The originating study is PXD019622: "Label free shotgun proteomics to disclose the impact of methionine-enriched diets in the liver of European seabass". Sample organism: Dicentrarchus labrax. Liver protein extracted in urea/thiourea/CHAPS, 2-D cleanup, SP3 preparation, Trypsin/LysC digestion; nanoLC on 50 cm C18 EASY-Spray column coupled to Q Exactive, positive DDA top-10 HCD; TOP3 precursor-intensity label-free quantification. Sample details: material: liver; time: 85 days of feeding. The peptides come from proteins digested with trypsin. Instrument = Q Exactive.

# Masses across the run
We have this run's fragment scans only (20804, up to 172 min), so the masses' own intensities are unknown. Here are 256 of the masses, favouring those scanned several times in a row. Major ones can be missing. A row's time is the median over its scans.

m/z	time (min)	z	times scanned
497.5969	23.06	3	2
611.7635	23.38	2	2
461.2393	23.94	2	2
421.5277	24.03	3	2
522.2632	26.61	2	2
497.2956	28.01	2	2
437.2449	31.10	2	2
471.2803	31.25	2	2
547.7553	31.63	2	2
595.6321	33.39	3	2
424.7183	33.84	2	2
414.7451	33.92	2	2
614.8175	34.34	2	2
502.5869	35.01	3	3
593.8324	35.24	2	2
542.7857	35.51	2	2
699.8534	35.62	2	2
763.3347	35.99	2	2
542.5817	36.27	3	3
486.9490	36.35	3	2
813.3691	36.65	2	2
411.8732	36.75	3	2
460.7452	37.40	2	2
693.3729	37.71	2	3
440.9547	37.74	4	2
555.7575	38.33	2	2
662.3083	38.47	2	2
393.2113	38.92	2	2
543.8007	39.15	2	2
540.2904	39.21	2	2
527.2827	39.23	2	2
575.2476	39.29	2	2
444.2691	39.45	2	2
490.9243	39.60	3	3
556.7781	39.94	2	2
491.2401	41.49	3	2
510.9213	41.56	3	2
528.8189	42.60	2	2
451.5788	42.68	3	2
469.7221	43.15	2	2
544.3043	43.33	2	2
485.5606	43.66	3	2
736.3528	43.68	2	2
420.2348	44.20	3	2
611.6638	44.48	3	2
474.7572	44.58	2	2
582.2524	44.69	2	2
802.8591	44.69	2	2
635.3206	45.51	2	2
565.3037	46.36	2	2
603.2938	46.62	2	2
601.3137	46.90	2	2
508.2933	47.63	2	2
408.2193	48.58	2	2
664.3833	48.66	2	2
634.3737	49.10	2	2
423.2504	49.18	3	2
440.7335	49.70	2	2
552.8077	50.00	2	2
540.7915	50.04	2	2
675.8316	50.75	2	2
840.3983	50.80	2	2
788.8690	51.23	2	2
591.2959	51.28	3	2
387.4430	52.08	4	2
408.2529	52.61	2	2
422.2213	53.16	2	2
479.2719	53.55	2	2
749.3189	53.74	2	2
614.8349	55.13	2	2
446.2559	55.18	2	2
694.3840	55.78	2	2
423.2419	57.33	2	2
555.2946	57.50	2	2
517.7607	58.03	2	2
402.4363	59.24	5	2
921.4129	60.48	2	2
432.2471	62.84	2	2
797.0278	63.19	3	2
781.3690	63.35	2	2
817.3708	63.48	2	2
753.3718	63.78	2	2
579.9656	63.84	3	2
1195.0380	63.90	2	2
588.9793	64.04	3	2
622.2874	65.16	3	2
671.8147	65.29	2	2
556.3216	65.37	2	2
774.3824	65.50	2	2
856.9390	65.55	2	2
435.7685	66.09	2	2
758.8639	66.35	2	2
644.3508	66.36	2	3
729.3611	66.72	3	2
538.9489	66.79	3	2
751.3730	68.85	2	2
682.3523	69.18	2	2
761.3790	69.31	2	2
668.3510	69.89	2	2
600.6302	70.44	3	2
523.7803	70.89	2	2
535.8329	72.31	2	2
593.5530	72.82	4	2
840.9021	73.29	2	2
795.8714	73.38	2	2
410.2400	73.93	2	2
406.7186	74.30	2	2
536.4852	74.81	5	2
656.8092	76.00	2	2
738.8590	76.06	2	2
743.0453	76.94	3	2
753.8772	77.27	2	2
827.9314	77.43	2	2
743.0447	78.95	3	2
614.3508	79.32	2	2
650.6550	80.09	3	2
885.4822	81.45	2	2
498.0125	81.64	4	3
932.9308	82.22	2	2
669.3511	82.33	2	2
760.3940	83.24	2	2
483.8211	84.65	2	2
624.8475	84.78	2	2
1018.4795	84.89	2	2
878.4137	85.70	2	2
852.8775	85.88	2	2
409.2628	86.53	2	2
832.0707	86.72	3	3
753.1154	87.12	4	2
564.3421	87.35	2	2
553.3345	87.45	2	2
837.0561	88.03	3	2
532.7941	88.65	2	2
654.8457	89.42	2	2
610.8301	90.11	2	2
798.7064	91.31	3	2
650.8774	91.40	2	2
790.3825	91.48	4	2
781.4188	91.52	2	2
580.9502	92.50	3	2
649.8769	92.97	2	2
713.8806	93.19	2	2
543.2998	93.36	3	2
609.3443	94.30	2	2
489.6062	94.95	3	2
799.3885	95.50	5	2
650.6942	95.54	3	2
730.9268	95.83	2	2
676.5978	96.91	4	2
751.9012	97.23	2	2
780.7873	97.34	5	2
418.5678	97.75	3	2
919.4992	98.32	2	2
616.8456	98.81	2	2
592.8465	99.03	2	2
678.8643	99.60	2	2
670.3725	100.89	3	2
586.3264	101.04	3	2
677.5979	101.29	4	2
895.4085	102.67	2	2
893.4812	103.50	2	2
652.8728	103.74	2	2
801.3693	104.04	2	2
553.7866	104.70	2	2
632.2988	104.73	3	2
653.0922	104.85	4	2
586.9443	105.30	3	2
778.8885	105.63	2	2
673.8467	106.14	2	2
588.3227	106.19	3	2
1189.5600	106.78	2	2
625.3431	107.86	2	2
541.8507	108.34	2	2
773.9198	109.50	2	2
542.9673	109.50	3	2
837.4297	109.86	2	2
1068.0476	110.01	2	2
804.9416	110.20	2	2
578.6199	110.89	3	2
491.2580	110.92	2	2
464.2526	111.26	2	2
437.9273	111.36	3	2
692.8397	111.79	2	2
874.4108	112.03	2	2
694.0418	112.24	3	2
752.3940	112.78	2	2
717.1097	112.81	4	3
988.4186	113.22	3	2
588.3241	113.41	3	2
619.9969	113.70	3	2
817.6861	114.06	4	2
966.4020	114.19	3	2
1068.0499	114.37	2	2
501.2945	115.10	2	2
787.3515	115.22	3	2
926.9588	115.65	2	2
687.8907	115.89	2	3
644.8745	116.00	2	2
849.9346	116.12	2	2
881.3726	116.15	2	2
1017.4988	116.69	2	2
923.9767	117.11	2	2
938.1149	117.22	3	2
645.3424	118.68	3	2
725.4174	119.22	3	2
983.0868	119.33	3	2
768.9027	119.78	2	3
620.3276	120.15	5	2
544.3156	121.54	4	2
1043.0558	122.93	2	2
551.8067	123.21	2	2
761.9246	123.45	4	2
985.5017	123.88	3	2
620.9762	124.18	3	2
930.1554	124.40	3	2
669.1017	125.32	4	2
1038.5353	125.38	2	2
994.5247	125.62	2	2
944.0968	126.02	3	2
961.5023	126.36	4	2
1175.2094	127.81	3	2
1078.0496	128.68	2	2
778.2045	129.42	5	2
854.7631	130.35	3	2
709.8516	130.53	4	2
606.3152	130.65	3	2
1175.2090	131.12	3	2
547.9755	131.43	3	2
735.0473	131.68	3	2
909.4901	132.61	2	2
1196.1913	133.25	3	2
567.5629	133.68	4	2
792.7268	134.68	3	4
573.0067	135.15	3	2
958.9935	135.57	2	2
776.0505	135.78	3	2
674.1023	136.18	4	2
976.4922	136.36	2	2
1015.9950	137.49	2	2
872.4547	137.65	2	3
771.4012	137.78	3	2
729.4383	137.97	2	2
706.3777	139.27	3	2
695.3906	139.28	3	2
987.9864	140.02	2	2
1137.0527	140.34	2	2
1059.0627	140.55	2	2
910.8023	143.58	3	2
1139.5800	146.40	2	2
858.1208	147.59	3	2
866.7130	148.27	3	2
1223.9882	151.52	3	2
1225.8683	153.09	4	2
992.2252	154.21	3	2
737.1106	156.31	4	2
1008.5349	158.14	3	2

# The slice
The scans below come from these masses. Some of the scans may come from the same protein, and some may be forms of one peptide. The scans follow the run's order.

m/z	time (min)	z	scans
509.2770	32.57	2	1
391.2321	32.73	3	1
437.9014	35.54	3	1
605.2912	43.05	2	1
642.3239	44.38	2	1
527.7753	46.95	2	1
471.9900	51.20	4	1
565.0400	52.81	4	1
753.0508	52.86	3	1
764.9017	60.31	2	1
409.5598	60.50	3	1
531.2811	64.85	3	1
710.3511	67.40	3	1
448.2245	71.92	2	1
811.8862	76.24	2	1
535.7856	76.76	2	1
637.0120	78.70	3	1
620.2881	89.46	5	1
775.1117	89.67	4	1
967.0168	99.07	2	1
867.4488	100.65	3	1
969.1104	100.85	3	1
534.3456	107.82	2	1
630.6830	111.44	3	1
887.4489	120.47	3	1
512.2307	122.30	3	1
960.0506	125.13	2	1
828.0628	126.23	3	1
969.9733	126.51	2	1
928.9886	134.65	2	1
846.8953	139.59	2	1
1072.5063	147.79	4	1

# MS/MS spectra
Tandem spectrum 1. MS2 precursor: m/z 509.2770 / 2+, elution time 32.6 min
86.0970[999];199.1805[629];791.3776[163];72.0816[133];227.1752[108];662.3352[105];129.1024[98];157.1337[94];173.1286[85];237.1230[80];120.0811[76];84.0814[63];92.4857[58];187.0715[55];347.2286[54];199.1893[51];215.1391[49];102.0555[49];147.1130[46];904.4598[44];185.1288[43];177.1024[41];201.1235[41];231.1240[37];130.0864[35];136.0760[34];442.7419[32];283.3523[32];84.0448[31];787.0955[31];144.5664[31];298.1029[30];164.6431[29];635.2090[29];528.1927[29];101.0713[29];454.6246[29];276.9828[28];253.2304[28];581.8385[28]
Ions assigned: imm. V 72.0816; imm. E-H2O 84.0448; imm. K-NH3 84.0814; imm. L/I 86.0970; imm. E 102.0555; y1-H2O 129.1024; y1-NH3 130.0864; y1 147.1130; TV-CO internal 173.1286; EG internal 187.0715; a2 199.1805; TV internal 201.1235; b2 227.1752; y3 347.2286; y6 662.3352; y7 791.3776; y8 904.4598
Rank 1: LLEGEETVK - 99%

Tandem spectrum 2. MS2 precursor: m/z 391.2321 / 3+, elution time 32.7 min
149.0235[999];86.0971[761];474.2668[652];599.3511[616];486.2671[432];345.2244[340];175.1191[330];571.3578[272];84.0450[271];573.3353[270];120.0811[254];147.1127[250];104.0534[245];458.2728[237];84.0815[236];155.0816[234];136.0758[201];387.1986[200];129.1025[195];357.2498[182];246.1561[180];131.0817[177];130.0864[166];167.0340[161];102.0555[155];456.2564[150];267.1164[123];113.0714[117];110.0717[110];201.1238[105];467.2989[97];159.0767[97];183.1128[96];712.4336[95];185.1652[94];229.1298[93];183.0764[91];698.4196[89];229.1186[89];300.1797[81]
Ions assigned: imm. E-H2O 84.0450; imm. L/I 86.0971; imm. E 102.0555; y1 175.1191; EV-CO internal 201.1238; EV internal 229.1186; y2-NH3 229.1298; y2 246.1561; b5^2 300.1797; y3 345.2244; b3 387.1986; y4-H2O 456.2564; a4 458.2728; y4 474.2668; b4 486.2671; a5 571.3578; y5 573.3353; b5 599.3511; b6 698.4196
Rank 1: TREVLVEVAR - 99%

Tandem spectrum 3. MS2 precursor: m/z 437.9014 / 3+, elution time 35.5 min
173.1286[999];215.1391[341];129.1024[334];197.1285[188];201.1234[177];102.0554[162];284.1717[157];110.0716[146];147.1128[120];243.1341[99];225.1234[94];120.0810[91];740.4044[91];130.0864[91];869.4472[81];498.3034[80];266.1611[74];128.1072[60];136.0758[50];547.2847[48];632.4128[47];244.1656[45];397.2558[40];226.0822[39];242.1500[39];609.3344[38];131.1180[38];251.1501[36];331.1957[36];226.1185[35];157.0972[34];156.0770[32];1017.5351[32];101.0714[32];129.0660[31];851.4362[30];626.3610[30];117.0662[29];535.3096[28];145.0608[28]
Ions assigned: imm. Q 101.0714; imm. E 102.0554; imm. H 110.0716; y1-H2O 129.1024; y1-NH3 130.0864; y1 147.1128; a2 173.1286; TL-H2O internal 197.1285; b2 201.1234; TL internal 215.1391; LE-H2O internal 225.1234; LE internal 243.1341; LH internal 251.1501; y2-H2O 266.1611; y2 284.1717; y3 397.2558; y4 498.3034; y9-H2O^2 547.2847; y5-NH3 609.3344; y5 626.3610; y6 740.4044; y7-H2O 851.4362; y7 869.4472
Rank 1: SLELENQTLHK - 99%

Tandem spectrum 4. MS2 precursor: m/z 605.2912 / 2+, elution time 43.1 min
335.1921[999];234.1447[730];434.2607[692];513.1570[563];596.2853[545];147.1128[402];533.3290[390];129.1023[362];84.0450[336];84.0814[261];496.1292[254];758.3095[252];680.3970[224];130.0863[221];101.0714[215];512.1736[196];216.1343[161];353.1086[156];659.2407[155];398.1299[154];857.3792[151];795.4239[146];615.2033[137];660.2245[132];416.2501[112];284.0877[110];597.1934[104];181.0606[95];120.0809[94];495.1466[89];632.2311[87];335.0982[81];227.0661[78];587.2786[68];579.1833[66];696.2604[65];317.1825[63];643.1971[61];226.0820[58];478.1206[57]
Ions assigned: imm. Q-NH3 84.0450; imm. K-NH3 84.0814; a1 101.0714; imm. F 120.0809; y1-H2O 129.1023; y1-NH3 130.0863; y1 147.1128; y2-H2O 216.1343; b2-H2O 226.0820; b2-NH3 227.0661; y2 234.1447; b3-NH3 284.0877; y3-H2O 317.1825; y3 335.1921; b4-NH3 398.1299; y4-H2O 416.2501; y4 434.2607; b5-H2O 512.1736; b5-NH3 513.1570; y5 533.3290; precursor-H2O^2 596.2853; b6-H2O 659.2407; b6-NH3 660.2245; y6 680.3970; b7-H2O 758.3095; y7 795.4239; b8-H2O 857.3792
Rank 1: QN[Deamidated]GNDFVVTSK - 99%

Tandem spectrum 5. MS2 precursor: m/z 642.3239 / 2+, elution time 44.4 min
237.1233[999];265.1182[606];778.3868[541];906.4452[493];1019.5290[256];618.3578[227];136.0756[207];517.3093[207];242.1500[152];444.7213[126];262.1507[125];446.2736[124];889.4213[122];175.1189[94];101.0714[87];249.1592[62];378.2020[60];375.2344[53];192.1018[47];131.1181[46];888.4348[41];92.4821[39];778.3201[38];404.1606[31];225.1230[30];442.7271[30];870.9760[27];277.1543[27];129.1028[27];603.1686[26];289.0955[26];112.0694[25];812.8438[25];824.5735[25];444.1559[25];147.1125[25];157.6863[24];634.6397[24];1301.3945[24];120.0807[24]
Ions assigned: imm. Q 101.0714; imm. Y 136.0756; y1 175.1189; a2 237.1233; IQ internal 242.1500; YI-CO internal 249.1592; y2 262.1507; b2 265.1182; YI internal 277.1543; QC[Carbamidomethyl] internal 289.0955; y3 375.2344; b3 378.2020; C[Carbamidomethyl]TAA internal 404.1606; y8-H2O^2 444.7213; y4 446.2736; y5 517.3093; y6 618.3578; y7 778.3868; y8-H2O 888.4348; y8-NH3 889.4213; y8 906.4452; y9 1019.5290
Rank 1: TYIQC[Carbamidomethyl]TAAISR - 99%

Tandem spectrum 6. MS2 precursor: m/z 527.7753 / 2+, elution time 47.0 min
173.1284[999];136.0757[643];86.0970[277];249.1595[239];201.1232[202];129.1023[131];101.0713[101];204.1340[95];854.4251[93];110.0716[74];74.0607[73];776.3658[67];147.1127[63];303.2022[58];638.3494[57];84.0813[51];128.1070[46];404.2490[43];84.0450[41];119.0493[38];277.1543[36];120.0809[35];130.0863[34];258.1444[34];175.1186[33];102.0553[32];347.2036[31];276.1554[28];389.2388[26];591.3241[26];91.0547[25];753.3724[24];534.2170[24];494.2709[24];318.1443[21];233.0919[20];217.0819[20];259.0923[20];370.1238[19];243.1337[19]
Ions assigned: a1 74.0607; imm. K-NH3 84.0813; imm. F 120.0809; y1-H2O 129.1023; y1-NH3 130.0863; y1 147.1127; a2 173.1284; b2 201.1232; y2 204.1340; TN[Deamidated] internal 217.0819; TVG internal 258.1444; y3 303.2022; y4 404.2490; y6 638.3494; y7 753.3724; y8 854.4251
Rank 1: TVTN[Deamidated]SFTVGK - 99%

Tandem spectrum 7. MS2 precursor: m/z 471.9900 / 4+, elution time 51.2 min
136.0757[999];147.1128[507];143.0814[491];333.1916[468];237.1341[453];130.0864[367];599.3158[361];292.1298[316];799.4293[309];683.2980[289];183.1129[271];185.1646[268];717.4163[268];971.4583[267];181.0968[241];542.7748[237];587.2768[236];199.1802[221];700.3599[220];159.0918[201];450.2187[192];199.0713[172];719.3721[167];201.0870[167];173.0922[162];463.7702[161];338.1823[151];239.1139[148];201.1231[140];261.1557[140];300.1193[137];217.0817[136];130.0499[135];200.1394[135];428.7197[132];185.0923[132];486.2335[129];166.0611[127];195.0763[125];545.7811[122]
Ions assigned: y1-NH3 130.0864; b2 143.0814; y1 147.1128; imm. W 159.0918; y2 333.1916; y6^2 428.7197; y7^2 486.2335; y8^2 542.7748; y9^2 599.3158; y5 719.3721; y7 971.4583
Rank 1: AAETSEVLLDHEKEWK - 99%

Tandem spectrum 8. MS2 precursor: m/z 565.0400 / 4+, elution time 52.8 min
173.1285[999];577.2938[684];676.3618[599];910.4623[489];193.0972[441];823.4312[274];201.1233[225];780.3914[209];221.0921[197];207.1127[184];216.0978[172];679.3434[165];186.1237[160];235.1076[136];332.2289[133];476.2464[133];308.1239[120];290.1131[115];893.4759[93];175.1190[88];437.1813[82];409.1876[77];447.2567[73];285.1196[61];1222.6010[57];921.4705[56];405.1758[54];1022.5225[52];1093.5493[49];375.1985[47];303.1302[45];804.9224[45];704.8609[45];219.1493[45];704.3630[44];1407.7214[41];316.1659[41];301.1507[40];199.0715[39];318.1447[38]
Ions assigned: a2 173.1285; b2 201.1233; TNS-H2O internal 285.1196; DGK internal 301.1507; TNS internal 303.1302; y3 332.2289; y4 447.2567; y6 679.3434; y13^2 704.3630; y13^2+i 704.8609; y7 780.3914; y8 893.4759; y17^2 921.4705; y9 1022.5225; y10 1093.5493; y11 1222.6010; y13 1407.7214
Rank 1: TVTNSFTVGKEAEITTMDGKK - 99%
Further peaks fit a co-eluting peptide: GYSFVTTAER, charge 2, m/z 565.78; its peaks: y1 175.1190; b2 221.0921; b3 308.1239; y3 375.1985; y4 476.2464; y5 577.2938; y6 676.3618; y7 823.4312; y8 910.4623

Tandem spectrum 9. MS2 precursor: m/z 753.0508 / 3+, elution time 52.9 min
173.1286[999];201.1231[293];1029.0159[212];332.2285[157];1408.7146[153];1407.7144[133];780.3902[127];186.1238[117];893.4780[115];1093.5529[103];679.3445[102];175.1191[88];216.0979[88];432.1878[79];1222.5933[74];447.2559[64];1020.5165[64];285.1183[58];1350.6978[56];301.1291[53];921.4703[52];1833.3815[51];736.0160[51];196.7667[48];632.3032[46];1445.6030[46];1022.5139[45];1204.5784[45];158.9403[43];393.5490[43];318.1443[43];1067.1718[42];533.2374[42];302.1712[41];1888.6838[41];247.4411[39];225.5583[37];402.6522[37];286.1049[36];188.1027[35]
The same neutral mass as scan 8, at another charge and at about the same time. Shared peaks include that scan's y6, y7, y8, y9, y10, y11, y13 and y17^2.
Ions assigned: a2 173.1286; GK internal 186.1238; TN-CO internal 188.1027; b2 201.1231; TN internal 216.0979; b3 302.1712; y3 332.2285; MDGK internal 432.1878; y4 447.2559; b6-H2O 632.3032; y6 679.3445; y7 780.3902; y8 893.4780; y17^2 921.4703; y9 1022.5139; y19^2 1029.0159; y10 1093.5529; y11-H2O 1204.5784; y11 1222.5933; y12 1350.6978; y13 1407.7144; y13+i 1408.7146
Rank 1: TVTNSFTVGKEAEITTMDGKK - 99%

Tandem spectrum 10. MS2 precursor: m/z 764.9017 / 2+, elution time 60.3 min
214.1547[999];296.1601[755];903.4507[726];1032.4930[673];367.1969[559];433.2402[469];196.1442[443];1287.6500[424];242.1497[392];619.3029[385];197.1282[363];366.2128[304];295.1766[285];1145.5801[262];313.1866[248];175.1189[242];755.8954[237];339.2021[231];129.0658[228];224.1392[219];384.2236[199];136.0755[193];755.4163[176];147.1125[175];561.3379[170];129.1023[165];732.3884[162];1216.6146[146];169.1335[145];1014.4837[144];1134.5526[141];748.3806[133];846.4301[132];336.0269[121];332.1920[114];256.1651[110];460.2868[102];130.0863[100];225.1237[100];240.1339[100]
Ions assigned: y1-H2O 129.1023; y1-NH3 130.0863; y1 147.1125; a2 214.1547; b2-H2O 224.1392; b2-NH3 225.1237; b2 242.1497; IAA internal 256.1651; b3-H2O 295.1766; b3-NH3 296.1601; b3 313.1866; y3 332.1920; b4-H2O 366.2128; b4-NH3 367.1969; b4 384.2236; y4 433.2402; y6 619.3029; y7 732.3884; precursor-H2O^2 755.8954; y8 846.4301; y9 903.4507; y10-H2O 1014.4837; y10 1032.4930; y11 1145.5801; y12 1216.6146; y13 1287.6500
Rank 1: QIAALEGNLGETGQK - 99%

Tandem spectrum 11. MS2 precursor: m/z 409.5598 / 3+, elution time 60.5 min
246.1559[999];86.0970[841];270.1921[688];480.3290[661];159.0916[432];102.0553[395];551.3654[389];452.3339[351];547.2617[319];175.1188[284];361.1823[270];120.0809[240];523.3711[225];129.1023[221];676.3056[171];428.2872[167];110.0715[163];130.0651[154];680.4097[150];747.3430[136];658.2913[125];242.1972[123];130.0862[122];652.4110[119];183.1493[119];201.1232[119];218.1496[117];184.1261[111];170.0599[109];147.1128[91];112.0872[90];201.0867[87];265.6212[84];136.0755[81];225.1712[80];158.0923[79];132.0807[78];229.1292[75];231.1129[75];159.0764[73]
Ions assigned: imm. L/I 86.0970; imm. E 102.0553; imm. R-NH3 112.0872; y1-NH3 158.0923; imm. W 159.0916; y1 175.1188; b3^2 184.1261; AE internal 201.0867; y2-NH3 229.1292; a2 242.1972; y2 246.1559; y4-NH3^2 265.6212; b2 270.1921; y3 361.1823; a4 452.3339; b4 480.3290; a5 523.3711; y4 547.2617; b5 551.3654; a6 652.4110; y5-H2O 658.2913; y5 676.3056; b6 680.4097; y6 747.3430
Rank 1: RIPLAEWDAR - 99%

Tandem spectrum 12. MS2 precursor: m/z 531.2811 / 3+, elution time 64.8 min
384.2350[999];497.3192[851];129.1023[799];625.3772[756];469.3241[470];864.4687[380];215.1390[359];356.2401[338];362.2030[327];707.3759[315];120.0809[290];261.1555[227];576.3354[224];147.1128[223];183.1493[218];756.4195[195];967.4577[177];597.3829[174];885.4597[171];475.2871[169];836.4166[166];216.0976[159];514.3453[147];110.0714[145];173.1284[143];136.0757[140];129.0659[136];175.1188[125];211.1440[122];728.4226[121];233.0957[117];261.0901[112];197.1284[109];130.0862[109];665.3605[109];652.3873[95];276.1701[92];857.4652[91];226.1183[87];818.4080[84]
Ions assigned: AG internal 129.0659; y1-H2O 129.1023; y1-NH3 130.0862; y1 147.1128; TL-H2O internal 197.1284; TL internal 215.1390; TN internal 216.0976; MT internal 233.0957; ME internal 261.0901; y2 261.1555; a4 356.2401; y3 362.2030; b4 384.2350; a5 469.3241; y4 475.2871; b5 497.3192; y5 576.3354; a6 597.3829; b6 625.3772; y6 707.3759; a7 728.4226; b7 756.4195; y7-H2O 818.4080; y7 836.4166; a8 857.4652; b8 885.4597; y8 967.4577
Rank 1: RAGVIQMEMTLTNK - 99%

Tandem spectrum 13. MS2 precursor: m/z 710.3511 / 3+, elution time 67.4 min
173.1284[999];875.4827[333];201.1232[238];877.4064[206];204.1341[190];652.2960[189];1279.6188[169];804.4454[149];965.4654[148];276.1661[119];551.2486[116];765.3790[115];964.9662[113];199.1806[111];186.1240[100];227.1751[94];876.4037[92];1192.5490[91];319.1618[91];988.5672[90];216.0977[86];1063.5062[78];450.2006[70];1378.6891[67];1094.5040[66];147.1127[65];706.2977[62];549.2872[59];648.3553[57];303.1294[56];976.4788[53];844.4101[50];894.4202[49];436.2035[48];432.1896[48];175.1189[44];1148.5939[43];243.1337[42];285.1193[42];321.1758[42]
Against scan 9, the neutral mass is about 128.10 Da lighter. Recurring here: scan 9's b2. Moved by the same mass: that scan's y3 to 204.1341 (y2 here), y4 to 319.1618 (y3 here), y6 to 551.2486 (y5 here), y7 to 652.2960 (y6 here), y8 to 765.3790 (y7 here).
Ions assigned: y1 147.1127; a2 173.1284; y2-H2O 186.1240; b2 201.1232; y2 204.1341; TN internal 216.0977; EI internal 243.1337; TNS-H2O internal 285.1193; TNS internal 303.1294; y3 319.1618; y4-H2O 432.1896; y4 450.2006; y5 551.2486; y6 652.2960; y7 765.3790; y8 894.4202; y18^2 964.9662; y9 965.4654; y10 1094.5040; y12 1279.6188; y13 1378.6891
Rank 1: TVTNSFTVGKEAEITTMDGK - 99%

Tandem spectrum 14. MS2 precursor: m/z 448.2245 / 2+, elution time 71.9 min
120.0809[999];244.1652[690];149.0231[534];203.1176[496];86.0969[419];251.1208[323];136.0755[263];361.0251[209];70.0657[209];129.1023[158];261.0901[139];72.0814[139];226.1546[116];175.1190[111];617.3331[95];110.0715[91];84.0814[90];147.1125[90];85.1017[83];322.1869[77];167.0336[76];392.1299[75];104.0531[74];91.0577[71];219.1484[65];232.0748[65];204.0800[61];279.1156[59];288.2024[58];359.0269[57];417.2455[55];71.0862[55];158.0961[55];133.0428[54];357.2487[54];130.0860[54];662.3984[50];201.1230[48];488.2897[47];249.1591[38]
Ions assigned: imm. P 70.0657; imm. K-NH3 84.0814; imm. L/I 86.0969; imm. M 104.0531; imm. F 120.0809; y1-H2O 129.1023; y1-NH3 130.0860; y1 147.1125; y2-H2O 226.1546; y2 244.1652; a2 251.1208; ME internal 261.0901; b2 279.1156; y3 357.2487; MEM internal 392.1299; y4 488.2897; y5 617.3331
Rank 1: FMEMLPK - 99%

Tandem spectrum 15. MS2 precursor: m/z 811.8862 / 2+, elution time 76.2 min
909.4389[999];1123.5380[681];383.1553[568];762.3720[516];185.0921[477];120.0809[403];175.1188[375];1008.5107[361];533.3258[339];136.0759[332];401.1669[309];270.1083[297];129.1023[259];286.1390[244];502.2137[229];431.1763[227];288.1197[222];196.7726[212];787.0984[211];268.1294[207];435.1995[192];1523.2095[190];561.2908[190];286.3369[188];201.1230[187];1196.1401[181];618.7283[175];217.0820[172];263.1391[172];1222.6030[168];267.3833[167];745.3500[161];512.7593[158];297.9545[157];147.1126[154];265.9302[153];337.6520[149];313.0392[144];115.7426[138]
Ions assigned: imm. F 120.0809; y1 175.1188; b2 185.0921; TD internal 217.0820; b3-H2O 268.1294; ATD-H2O internal 270.1083; b3 286.1390; ATD internal 288.1197; b4-H2O 383.1553; b4 401.1669; TDVD internal 431.1763; y4 561.2908; y6-NH3 745.3500; y6 762.3720; y7 909.4389; y8 1008.5107; y9 1123.5380; y10 1222.6030
Rank 1: [Acetyl]-AATDVDVFSNEEKR - 99%

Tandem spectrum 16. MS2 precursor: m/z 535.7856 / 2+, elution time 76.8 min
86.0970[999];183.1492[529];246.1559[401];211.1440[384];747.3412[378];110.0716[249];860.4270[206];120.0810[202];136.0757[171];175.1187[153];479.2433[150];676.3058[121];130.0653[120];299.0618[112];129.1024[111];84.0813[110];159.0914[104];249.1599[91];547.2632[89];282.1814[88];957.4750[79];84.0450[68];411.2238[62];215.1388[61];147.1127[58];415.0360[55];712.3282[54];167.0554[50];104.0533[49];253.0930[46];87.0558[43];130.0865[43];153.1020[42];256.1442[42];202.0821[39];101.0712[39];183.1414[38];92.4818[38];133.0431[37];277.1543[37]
Relative to scan 11, the neutral mass is about 156.10 Da lighter. Shared peaks include scan 11's y1, y2, y4, y5 and y6.
Ions assigned: imm. E-H2O 84.0450; imm. L/I 86.0970; imm. W 159.0914; y1 175.1187; a2 183.1492; b2 211.1440; y2 246.1559; PLA internal 282.1814; PLAE internal 411.2238; y8^2 479.2433; y4 547.2632; y5 676.3058; PLAEWD internal 712.3282; y6 747.3412; y7 860.4270; y8 957.4750
Rank 1: IPLAEWDAR - 99%

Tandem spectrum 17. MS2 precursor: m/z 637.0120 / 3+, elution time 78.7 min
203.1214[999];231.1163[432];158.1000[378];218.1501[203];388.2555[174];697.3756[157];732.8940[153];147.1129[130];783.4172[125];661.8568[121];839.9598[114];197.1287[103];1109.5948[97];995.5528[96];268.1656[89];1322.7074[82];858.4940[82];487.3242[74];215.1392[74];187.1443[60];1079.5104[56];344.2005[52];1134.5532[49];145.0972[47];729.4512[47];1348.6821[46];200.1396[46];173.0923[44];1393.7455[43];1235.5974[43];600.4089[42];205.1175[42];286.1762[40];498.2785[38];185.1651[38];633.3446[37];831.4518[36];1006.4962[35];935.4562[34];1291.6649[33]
Ions assigned: TA-CO internal 145.0972; y1 147.1129; TA internal 173.0923; LT-CO internal 187.1443; LT-H2O internal 197.1287; y2-H2O 200.1396; a2 203.1214; LT internal 215.1392; y2 218.1501; b2 231.1163; LTA-H2O internal 268.1656; LTA internal 286.1762; b3 344.2005; y4 388.2555; y5 487.3242; y9^2 498.2785; y6 600.4089; y12^2 633.3446; y13^2 661.8568; y14^2 697.3756; y7 729.4512; y15^2 732.8940; y16^2 783.4172; y17-NH3^2 831.4518; y17^2 839.9598; y8 858.4940; y9 995.5528; y10 1109.5948; y13 1322.7074; y14 1393.7455
Rank 1: MVLTAAGGVNHEELVGLAK - 99%

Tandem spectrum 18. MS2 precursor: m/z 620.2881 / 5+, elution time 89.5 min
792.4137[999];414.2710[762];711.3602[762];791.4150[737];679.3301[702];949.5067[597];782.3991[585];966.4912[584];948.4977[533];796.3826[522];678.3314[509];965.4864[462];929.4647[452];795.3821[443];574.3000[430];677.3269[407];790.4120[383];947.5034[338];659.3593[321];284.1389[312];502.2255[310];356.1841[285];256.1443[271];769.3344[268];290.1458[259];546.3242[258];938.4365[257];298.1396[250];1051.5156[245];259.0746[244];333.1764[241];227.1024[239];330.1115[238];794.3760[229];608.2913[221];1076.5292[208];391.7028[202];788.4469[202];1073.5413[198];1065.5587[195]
Ions assigned: PEA internal 298.1396; y6^2 356.1841; y7^2 391.7028; y4 414.2710; y5 574.3000; y12-H2O^2 678.3314; y6 711.3602; y7 782.3991; y8 929.4647; y9 1076.5292
Rank 1: APWGC[Carbamidomethyl]VGHGSLYHSQSPEAFFAHC[Carbamidomethyl]PGIK - 60%

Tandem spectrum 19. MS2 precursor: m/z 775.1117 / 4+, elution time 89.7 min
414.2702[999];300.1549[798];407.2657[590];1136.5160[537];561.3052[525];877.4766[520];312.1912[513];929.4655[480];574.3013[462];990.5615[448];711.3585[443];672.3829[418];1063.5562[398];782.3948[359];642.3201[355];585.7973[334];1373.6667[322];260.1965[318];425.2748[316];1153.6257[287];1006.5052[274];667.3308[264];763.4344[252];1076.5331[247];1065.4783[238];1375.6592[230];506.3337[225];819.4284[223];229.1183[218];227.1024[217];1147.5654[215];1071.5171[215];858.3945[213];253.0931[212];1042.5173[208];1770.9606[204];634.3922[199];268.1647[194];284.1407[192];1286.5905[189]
Ions assigned: y2 260.1965; PGI internal 268.1647; y4 414.2702; y5 574.3013; y6 711.3585; y7 782.3948; y8 929.4655; y9 1076.5331; y10 1147.5654; y12 1373.6667
Rank 1: APWGC[Carbamidomethyl]VGHGSLYHSQSPEAFFAHC[Carbamidomethyl]PGIK - 90%

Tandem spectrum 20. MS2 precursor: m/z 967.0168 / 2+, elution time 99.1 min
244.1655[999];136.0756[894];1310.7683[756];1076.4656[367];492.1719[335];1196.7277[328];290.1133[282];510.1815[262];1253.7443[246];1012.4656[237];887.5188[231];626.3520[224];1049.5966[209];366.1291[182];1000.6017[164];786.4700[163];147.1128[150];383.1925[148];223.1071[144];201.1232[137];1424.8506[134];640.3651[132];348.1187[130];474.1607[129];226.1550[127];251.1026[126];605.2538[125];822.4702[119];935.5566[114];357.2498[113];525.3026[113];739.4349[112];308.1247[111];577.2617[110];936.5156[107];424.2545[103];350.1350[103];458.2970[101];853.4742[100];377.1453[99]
Ions assigned: imm. Y 136.0756; y1 147.1128; VT internal 201.1232; SY-CO internal 223.1071; y2-H2O 226.1550; y2 244.1655; SY internal 251.1026; b3-H2O 290.1133; b3 308.1247; YSD-H2O internal 348.1187; y3 357.2498; YSD internal 366.1291; b4-H2O 377.1453; y4 458.2970; b5-H2O 492.1719; b5 510.1815; b6-H2O 605.2538; PVITTQ internal 640.3651; y7 786.4700; y8 887.5188; y9 1000.6017; y11 1196.7277; y12 1253.7443; y13 1310.7683
Rank 1: GSYSDIGGPVITTQVTIPK - 99%

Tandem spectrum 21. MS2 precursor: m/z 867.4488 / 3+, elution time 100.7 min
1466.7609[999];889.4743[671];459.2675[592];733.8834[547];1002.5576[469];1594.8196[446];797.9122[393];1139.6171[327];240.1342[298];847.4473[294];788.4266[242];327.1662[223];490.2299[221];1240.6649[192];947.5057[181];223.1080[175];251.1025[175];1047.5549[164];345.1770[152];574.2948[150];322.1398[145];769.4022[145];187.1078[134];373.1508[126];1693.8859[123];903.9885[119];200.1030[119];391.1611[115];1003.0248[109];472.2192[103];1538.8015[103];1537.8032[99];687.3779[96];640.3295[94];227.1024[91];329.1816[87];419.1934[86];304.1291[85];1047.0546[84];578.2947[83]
Ions assigned: SV internal 187.1078; AQ internal 200.1030; SY-CO internal 223.1080; PE internal 227.1024; b3-H2O 240.1342; SY internal 251.1025; SYA-H2O internal 304.1291; SYA internal 322.1398; b4-H2O 327.1662; QSL internal 329.1816; b4 345.1770; y4 459.2675; b5-H2O 490.2299; y5 574.2948; PETHL internal 578.2947; y6 687.3779; y13^2 733.8834; y14^2 769.4022; y7 788.4266; y15^2 797.9122; y16^2 847.4473; y8 889.4743; y17^2 903.9885; y18^2 947.5057; y9 1002.5576; y19-NH3^2 1003.0248; y20^2 1047.0546; y20^2+i 1047.5549; y10 1139.6171; y11 1240.6649; y13 1466.7609; y14 1537.8032; y14+i 1538.8015; y15 1594.8196; y16 1693.8859
Rank 1: ASVSYAQSLVGAPETHLTTLDNGLR - 99%

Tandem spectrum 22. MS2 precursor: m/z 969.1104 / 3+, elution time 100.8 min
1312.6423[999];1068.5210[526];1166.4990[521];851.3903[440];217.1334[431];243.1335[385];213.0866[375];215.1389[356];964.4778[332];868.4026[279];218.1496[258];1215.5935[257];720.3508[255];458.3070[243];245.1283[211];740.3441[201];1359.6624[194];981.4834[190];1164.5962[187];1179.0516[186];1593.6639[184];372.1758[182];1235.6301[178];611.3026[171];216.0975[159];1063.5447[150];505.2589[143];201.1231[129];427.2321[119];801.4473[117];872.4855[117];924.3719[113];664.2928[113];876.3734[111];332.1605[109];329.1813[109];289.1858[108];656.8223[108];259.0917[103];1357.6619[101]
Ions assigned: y2-NH3 201.1231; DP internal 213.0866; a2 215.1389; SQ internal 216.0975; PF-CO internal 217.1334; y2 218.1496; b2 243.1335; PF internal 245.1283; EE internal 259.0917; y3-H2O 329.1813; PFS internal 332.1605; b3 372.1758; y5 611.3026; y11^2 656.8223; y6 740.3441; y7 868.4026; y8 981.4834; y9 1068.5210; b10 1166.4990; y10 1215.5935; y11 1312.6423; b14 1593.6639
Rank 1: LEEMGFKDTDPDSQPFSLQETYEAK - 90%

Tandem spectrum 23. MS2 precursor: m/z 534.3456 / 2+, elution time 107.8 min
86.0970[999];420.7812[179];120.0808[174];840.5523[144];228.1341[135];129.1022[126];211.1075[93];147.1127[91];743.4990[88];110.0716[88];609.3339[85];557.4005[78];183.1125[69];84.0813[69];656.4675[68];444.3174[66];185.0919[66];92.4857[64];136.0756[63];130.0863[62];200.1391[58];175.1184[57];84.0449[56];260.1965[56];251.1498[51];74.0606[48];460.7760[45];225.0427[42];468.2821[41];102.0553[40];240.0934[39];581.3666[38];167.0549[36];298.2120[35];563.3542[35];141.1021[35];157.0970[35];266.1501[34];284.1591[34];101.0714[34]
Ions assigned: imm. K-NH3 84.0813; imm. L/I 86.0970; y1-H2O 129.1022; y1-NH3 130.0863; y1 147.1127; PS-CO internal 157.0970; PS internal 185.0919; a2 200.1391; b2-NH3 211.1075; b2 228.1341; y2 260.1965; PSV-H2O internal 266.1501; PSV internal 284.1591; LAL internal 298.2120; y8^2 420.7812; y4 444.3174; PSVLA internal 468.2821; y5 557.4005; PSVLAL internal 581.3666; y6 656.4675; y7 743.4990; y8 840.5523
Rank 1: INPSVLALLK - 99%

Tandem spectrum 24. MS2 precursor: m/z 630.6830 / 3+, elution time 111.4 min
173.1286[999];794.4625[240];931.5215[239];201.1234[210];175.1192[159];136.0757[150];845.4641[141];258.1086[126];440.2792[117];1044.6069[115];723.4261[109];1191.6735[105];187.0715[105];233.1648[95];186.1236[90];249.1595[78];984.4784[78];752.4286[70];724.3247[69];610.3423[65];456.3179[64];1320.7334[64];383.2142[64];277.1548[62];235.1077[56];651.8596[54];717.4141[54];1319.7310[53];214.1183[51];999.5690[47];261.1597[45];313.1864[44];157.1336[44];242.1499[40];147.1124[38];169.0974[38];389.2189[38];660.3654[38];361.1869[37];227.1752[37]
Ions assigned: a2 173.1286; y1 175.1192; GE internal 187.0715; b2 201.1234; FL-CO internal 233.1648; IQ internal 242.1499; GEA internal 258.1086; FL internal 261.1597; AIQ internal 313.1864; y3 383.2142; y7-NH3^2 389.2189; y5 610.3423; y11-NH3^2 651.8596; y11^2 660.3654; y6 723.4261; y13^2 752.4286; y7 794.4625; y15^2 845.4641; y8 931.5215; y9 1044.6069; y10 1191.6735; y11 1319.7310; y11+i 1320.7334
Rank 1: SIGEAIQFLHAINIAHR - 99%

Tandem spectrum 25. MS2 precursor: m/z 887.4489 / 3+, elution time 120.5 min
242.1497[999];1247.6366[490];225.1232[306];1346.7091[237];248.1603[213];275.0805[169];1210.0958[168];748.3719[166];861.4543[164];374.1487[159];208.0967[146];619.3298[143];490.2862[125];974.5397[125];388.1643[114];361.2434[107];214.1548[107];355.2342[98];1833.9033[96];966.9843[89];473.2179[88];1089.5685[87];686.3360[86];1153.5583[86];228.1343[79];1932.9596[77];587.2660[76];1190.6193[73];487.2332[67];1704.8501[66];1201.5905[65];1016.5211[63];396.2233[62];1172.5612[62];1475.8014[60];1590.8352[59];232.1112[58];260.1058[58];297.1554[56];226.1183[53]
Ions assigned: a2 214.1548; b2-NH3 225.1232; IN internal 228.1343; C[Carbamidomethyl]V-CO internal 232.1112; b2 242.1497; y2 248.1603; C[Carbamidomethyl]V internal 260.1058; NC[Carbamidomethyl] internal 275.0805; b3 355.2342; y3 361.2434; NC[Carbamidomethyl]V internal 374.1487; INC[Carbamidomethyl] internal 388.1643; NC[Carbamidomethyl]VV internal 473.2179; INC[Carbamidomethyl]V internal 487.2332; y4 490.2862; y5 619.3298; y6 748.3719; y7 861.4543; y17^2 966.9843; y8 974.5397; y18^2 1016.5211; y9 1089.5685; y20^2 1153.5583; y10 1190.6193; y21-NH3^2 1201.5905; y21^2 1210.0958; y11 1247.6366; y12 1346.7091; y15 1704.8501; y16 1833.9033; y17 1932.9596
Rank 1: LQINC[Carbamidomethyl]VVEDDKVGTDILEEEITK - 99%

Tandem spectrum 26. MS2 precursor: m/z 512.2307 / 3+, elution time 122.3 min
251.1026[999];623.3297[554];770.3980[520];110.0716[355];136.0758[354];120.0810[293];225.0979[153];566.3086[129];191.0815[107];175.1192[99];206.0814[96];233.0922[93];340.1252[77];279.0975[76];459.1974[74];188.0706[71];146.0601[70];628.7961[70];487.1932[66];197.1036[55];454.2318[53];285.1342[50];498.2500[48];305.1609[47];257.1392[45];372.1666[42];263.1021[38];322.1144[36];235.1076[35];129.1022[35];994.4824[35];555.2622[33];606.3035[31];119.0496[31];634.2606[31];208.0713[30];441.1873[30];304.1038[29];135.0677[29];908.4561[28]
Ions assigned: imm. H 110.0716; imm. F 120.0810; imm. Y 136.0758; y1 175.1192; SH-CO internal 197.1036; SH internal 225.0979; FD-CO internal 235.1076; a2 251.1026; HF-CO internal 257.1392; FD internal 263.1021; b2 279.0975; HF internal 285.1342; y2-NH3 305.1609; DSH-H2O internal 322.1144; DSH internal 340.1252; SHF internal 372.1666; y7^2 454.2318; FDSH internal 487.1932; y9^2 555.2622; y4 566.3086; y5-NH3 606.3035; y5 623.3297; y10^2 628.7961; y6 770.3980; y8 994.4824
Rank 1: DYFDSHFGPFFR - 99%

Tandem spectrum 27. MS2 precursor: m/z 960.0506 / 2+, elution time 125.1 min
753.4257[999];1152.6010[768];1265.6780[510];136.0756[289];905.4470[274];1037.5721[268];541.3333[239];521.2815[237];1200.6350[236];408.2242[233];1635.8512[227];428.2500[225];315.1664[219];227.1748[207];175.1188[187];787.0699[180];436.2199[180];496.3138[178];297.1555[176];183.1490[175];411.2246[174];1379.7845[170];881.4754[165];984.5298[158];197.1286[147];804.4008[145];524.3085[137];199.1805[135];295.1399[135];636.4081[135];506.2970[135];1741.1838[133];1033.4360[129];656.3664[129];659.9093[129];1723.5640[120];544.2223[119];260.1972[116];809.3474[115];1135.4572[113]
Ions assigned: y1 175.1188; a2 199.1805; b2 227.1748; LSN-H2O internal 297.1555; LSN internal 315.1664; b4-NH3 411.2246; b4 428.2500; b5-NH3 524.3085; b5 541.3333; b6-H2O 636.4081; y6 656.3664; y7 753.4257; y8 881.4754; y10 1037.5721; y11 1152.6010; y12 1265.6780
Rank 1: LLSNLLIN[Deamidated]GVQPPPLSSR - 90%

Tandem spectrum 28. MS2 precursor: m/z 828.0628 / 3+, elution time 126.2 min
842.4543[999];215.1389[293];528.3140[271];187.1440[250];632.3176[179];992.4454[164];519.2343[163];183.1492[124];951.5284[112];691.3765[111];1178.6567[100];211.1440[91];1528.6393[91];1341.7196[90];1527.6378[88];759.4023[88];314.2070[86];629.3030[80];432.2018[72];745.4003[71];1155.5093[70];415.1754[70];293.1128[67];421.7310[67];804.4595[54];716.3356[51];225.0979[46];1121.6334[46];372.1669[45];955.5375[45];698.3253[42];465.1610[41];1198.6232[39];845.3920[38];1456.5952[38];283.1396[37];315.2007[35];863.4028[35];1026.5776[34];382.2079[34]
Ions assigned: IP-CO internal 183.1492; IP internal 211.1440; b2 225.0979; EY internal 293.1128; LLS internal 314.2070; b3 372.1669; y3-NH3 415.1754; y7^2 421.7310; y3 432.2018; YEGD internal 465.1610; y4 519.2343; b6 629.3030; y5 632.3176; b7-H2O 698.3253; b7 716.3356; y6 745.4003; y7 842.4543; b8-H2O 845.3920; b8 863.4028; y8 955.5375; b9 992.4454; y9 1026.5776; b10 1155.5093; y11 1198.6232; b13 1456.5952; b14 1527.6378; b14+i 1528.6393
Rank 1: SHFSGLSFEYEGDAIPLLSPC[Carbamidomethyl]R - 99%

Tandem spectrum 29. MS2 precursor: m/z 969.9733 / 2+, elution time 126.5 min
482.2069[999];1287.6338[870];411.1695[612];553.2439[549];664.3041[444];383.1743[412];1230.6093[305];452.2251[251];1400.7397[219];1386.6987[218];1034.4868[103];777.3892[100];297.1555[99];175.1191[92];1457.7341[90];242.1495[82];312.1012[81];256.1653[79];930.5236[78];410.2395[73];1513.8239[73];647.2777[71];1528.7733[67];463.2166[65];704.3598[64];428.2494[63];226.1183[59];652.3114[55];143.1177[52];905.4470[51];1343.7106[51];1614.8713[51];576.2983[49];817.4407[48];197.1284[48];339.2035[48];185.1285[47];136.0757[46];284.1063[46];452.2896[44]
Ions assigned: imm. Y 136.0757; y1 175.1191; PV internal 197.1284; QL internal 242.1495; a3 284.1063; b3 312.1012; QLP internal 339.2035; a4 383.1743; PAVAA internal 410.2395; b4 411.1695; y3 452.2251; b5 482.2069; b6 553.2439; y5-NH3 647.2777; b7 652.3114; y5 664.3041; y6 777.3892; b10 905.4470; y10 1230.6093; y11 1287.6338; y12 1386.6987; y13 1457.7341; y14 1528.7733
Rank 1: C[Pyro-carbamidomethyl]PAVAAVGPVEQLPDYNR - 70%

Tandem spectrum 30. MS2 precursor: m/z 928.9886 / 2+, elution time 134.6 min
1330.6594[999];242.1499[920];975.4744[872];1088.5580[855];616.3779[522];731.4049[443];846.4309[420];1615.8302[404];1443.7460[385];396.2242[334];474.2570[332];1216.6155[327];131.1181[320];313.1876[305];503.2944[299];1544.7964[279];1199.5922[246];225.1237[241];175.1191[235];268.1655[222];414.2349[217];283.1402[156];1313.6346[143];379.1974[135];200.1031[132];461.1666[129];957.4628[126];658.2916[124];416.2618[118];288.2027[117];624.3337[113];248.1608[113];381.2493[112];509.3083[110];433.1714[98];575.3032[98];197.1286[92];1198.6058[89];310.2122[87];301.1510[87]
Ions assigned: y1 175.1191; QA internal 200.1031; b2-NH3 225.1237; b2 242.1499; QAT-H2O internal 283.1402; y2 288.2027; QAT internal 301.1510; b3 313.1876; b4-H2O 396.2242; b4 414.2349; y3 416.2618; y4 503.2944; b5-H2O 509.3083; y5 616.3779; b6-NH3 624.3337; y6 731.4049; y7 846.4309; y8-H2O 957.4628; y8 975.4744; y9 1088.5580; y10-H2O 1198.6058; y10-NH3 1199.5922; y10 1216.6155; y11-NH3 1313.6346; y11 1330.6594; y12 1443.7460; y13 1544.7964; y14 1615.8302
Rank 1: LQATLNQLEDDLSQLR - 99%

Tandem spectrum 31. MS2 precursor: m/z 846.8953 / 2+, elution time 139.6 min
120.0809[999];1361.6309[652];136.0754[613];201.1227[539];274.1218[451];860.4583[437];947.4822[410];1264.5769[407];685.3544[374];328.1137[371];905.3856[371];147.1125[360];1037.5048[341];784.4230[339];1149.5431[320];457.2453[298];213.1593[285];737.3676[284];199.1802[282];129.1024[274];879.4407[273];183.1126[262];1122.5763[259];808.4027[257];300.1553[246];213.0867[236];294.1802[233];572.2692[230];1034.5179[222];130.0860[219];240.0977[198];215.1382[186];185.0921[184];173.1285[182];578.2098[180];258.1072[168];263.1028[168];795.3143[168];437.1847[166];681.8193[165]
Ions assigned: imm. F 120.0809; y1-H2O 129.1024; y1-NH3 130.0860; imm. Y 136.0754; y1 147.1125; a2 173.1285; b2-H2O 183.1126; PD-CO internal 185.0921; b2 201.1227; PD internal 213.0867; VL internal 213.1593; y2 294.1802; PDD internal 328.1137; y3 457.2453; y4 572.2692; PDDSY internal 578.2098; y5 685.3544; y6 784.4230; y7 947.4822; y8 1034.5179; y9 1149.5431; y10 1264.5769; y11 1361.6309
Rank 1: LSMPDDSYVLDYFK - 99%
Further peaks fit a co-eluting peptide: LC[Carbamidomethyl]YVALDFEQEMGTAASSSSLEK, charge 3, m/z 846.06; its peaks: b2 274.1218; b3 437.1847; y7 737.3676; y8 808.4027; y9 879.4407; y11 1037.5048

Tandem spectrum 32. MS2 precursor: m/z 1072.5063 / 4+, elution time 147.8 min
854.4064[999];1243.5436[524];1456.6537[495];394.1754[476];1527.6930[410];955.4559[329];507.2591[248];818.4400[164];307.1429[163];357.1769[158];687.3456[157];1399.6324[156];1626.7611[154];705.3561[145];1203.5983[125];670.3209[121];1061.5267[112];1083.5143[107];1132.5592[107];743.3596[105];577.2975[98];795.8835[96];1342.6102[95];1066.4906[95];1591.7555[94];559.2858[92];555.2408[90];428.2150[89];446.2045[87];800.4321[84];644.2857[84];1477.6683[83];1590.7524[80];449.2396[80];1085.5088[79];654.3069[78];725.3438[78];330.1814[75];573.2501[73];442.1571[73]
Ions assigned: no ion series assigned
Rank 1: none found

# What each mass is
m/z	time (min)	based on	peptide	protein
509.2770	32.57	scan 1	LLEGEETVK	si:ch211-243g18.2
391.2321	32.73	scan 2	TREVLVEVAR	Purine nucleoside phosphorylase (A0A8C4EDW4)
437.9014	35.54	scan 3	SLELENQTLHK	eef1da
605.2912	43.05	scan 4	QN[Deamidated]GNDFVVTSK	Cytosolic fatty-acid binding proteins domain-containing protein (A0A8C4E9B1)
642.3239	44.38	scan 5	TYIQC[Carbamidomethyl]TAAISR	cand1
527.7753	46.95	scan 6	TVTN[Deamidated]SFTVGK	Cytosolic fatty-acid binding proteins domain-containing protein (A0A8C4E9B1)
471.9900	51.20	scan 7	AAETSEVLLDHEKEWK	rars1
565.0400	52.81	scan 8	TVTNSFTVGKEAEITTMDGKK	Cytosolic fatty-acid binding proteins domain-containing protein (A0A8C4E9B1)
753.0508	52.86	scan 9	TVTNSFTVGKEAEITTMDGKK	Cytosolic fatty-acid binding proteins domain-containing protein (A0A8C4E9B1)
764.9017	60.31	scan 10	QIAALEGNLGETGQK	si:ch211-243g18.2
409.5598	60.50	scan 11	RIPLAEWDAR	QCR1
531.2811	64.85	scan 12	RAGVIQMEMTLTNK	ap1b1
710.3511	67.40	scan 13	TVTNSFTVGKEAEITTMDGK	Cytosolic fatty-acid binding proteins domain-containing protein (A0A8C4E9B1)
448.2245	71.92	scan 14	FMEMLPK	ap1b1
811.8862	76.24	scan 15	[Acetyl]-AATDVDVFSNEEKR	Septin (A0A8P4KTQ7)
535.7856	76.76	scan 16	IPLAEWDAR	QCR1
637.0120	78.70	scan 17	MVLTAAGGVNHEELVGLAK	QCR1
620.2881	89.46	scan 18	APWGC[Carbamidomethyl]VGHGSLYHSQSPEAFFAHC[Carbamidomethyl]PGIK (uncertain)	bckdhb, if the peptide is right
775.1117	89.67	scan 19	APWGC[Carbamidomethyl]VGHGSLYHSQSPEAFFAHC[Carbamidomethyl]PGIK	bckdhb
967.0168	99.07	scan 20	GSYSDIGGPVITTQVTIPK	hnrpkl
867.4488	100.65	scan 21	ASVSYAQSLVGAPETHLTTLDNGLR	QCR1
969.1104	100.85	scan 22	LEEMGFKDTDPDSQPFSLQETYEAK	Septin (A0A8P4KTQ7)
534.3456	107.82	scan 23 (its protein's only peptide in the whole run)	INPSVLALLK	ndufaf3 (rests on one peptide)
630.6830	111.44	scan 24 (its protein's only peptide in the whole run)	SIGEAIQFLHAINIAHR	mapkapk2a (rests on one peptide)
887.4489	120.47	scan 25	LQINC[Carbamidomethyl]VVEDDKVGTDILEEEITK	eef1da
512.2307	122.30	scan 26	DYFDSHFGPFFR	npc1
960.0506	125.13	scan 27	LLSNLLIN[Deamidated]GVQPPPLSSR	rars1
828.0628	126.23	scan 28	SHFSGLSFEYEGDAIPLLSPC[Carbamidomethyl]R	QCR1
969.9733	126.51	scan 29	C[Pyro-carbamidomethyl]PAVAAVGPVEQLPDYNR (uncertain)	QCR1, if the peptide is right
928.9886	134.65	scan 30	LQATLNQLEDDLSQLR	si:ch211-243g18.2
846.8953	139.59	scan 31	LSMPDDSYVLDYFK	npc1
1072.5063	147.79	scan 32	unlabelled	-

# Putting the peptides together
- Scans 1, 10 and 30: 3 peptides of Si:ch211-243g18.2 (si:ch211-243g18.2, A0A8C4I6J9). These scans cover residues 308-322, 330-345 and 375-383 of its 428 residues.
- Scans 3 and 25: 2 peptides of Eukaryotic translation elongation factor 1 delta a (guanine nucleotide exchange protein) (eef1da, A0A8C4HKS0). These scans cover residues 267-277 and 414-436 of its 452 residues.
- Scans 4, 6, 8, 9 and 13: 4 peptides of Cytosolic fatty-acid binding proteins domain-containing protein (A0A8C4E9B1). These scans cover residues 77-87 and 92-112 of its 189 residues.
- Scans 7 and 27: 2 peptides of Arginine--tRNA ligase, cytoplasmic (rars1, A0A8C4GW49). These scans cover residues 204-221 and 588-603 of its 690 residues.
- Scans 11, 16, 17, 21 and 28: 5 peptides of Mitochondrial-processing peptidase subunit beta (QCR1, E6ZFV8). These scans cover residues 32-56, 227-267 and 421-430 of its 478 residues. Scan 29 may belong here too.
- Scans 12 and 14: 2 peptides of AP complex subunit beta (ap1b1, A0A8C4IGX0). These scans cover residues 283-289 and 797-810 of its 1002 residues.
- Scans 15 and 22: 2 peptides of Septin (A0A8P4KTQ7). These scans cover residues 2-15 and 294-318 of its 465 residues.
- Scans 26 and 31: 2 peptides of Niemann-Pick disease, type C1 (npc1, A0A8C4F5D4). These scans cover residues 395-406 and 864-877 of its 1272 residues.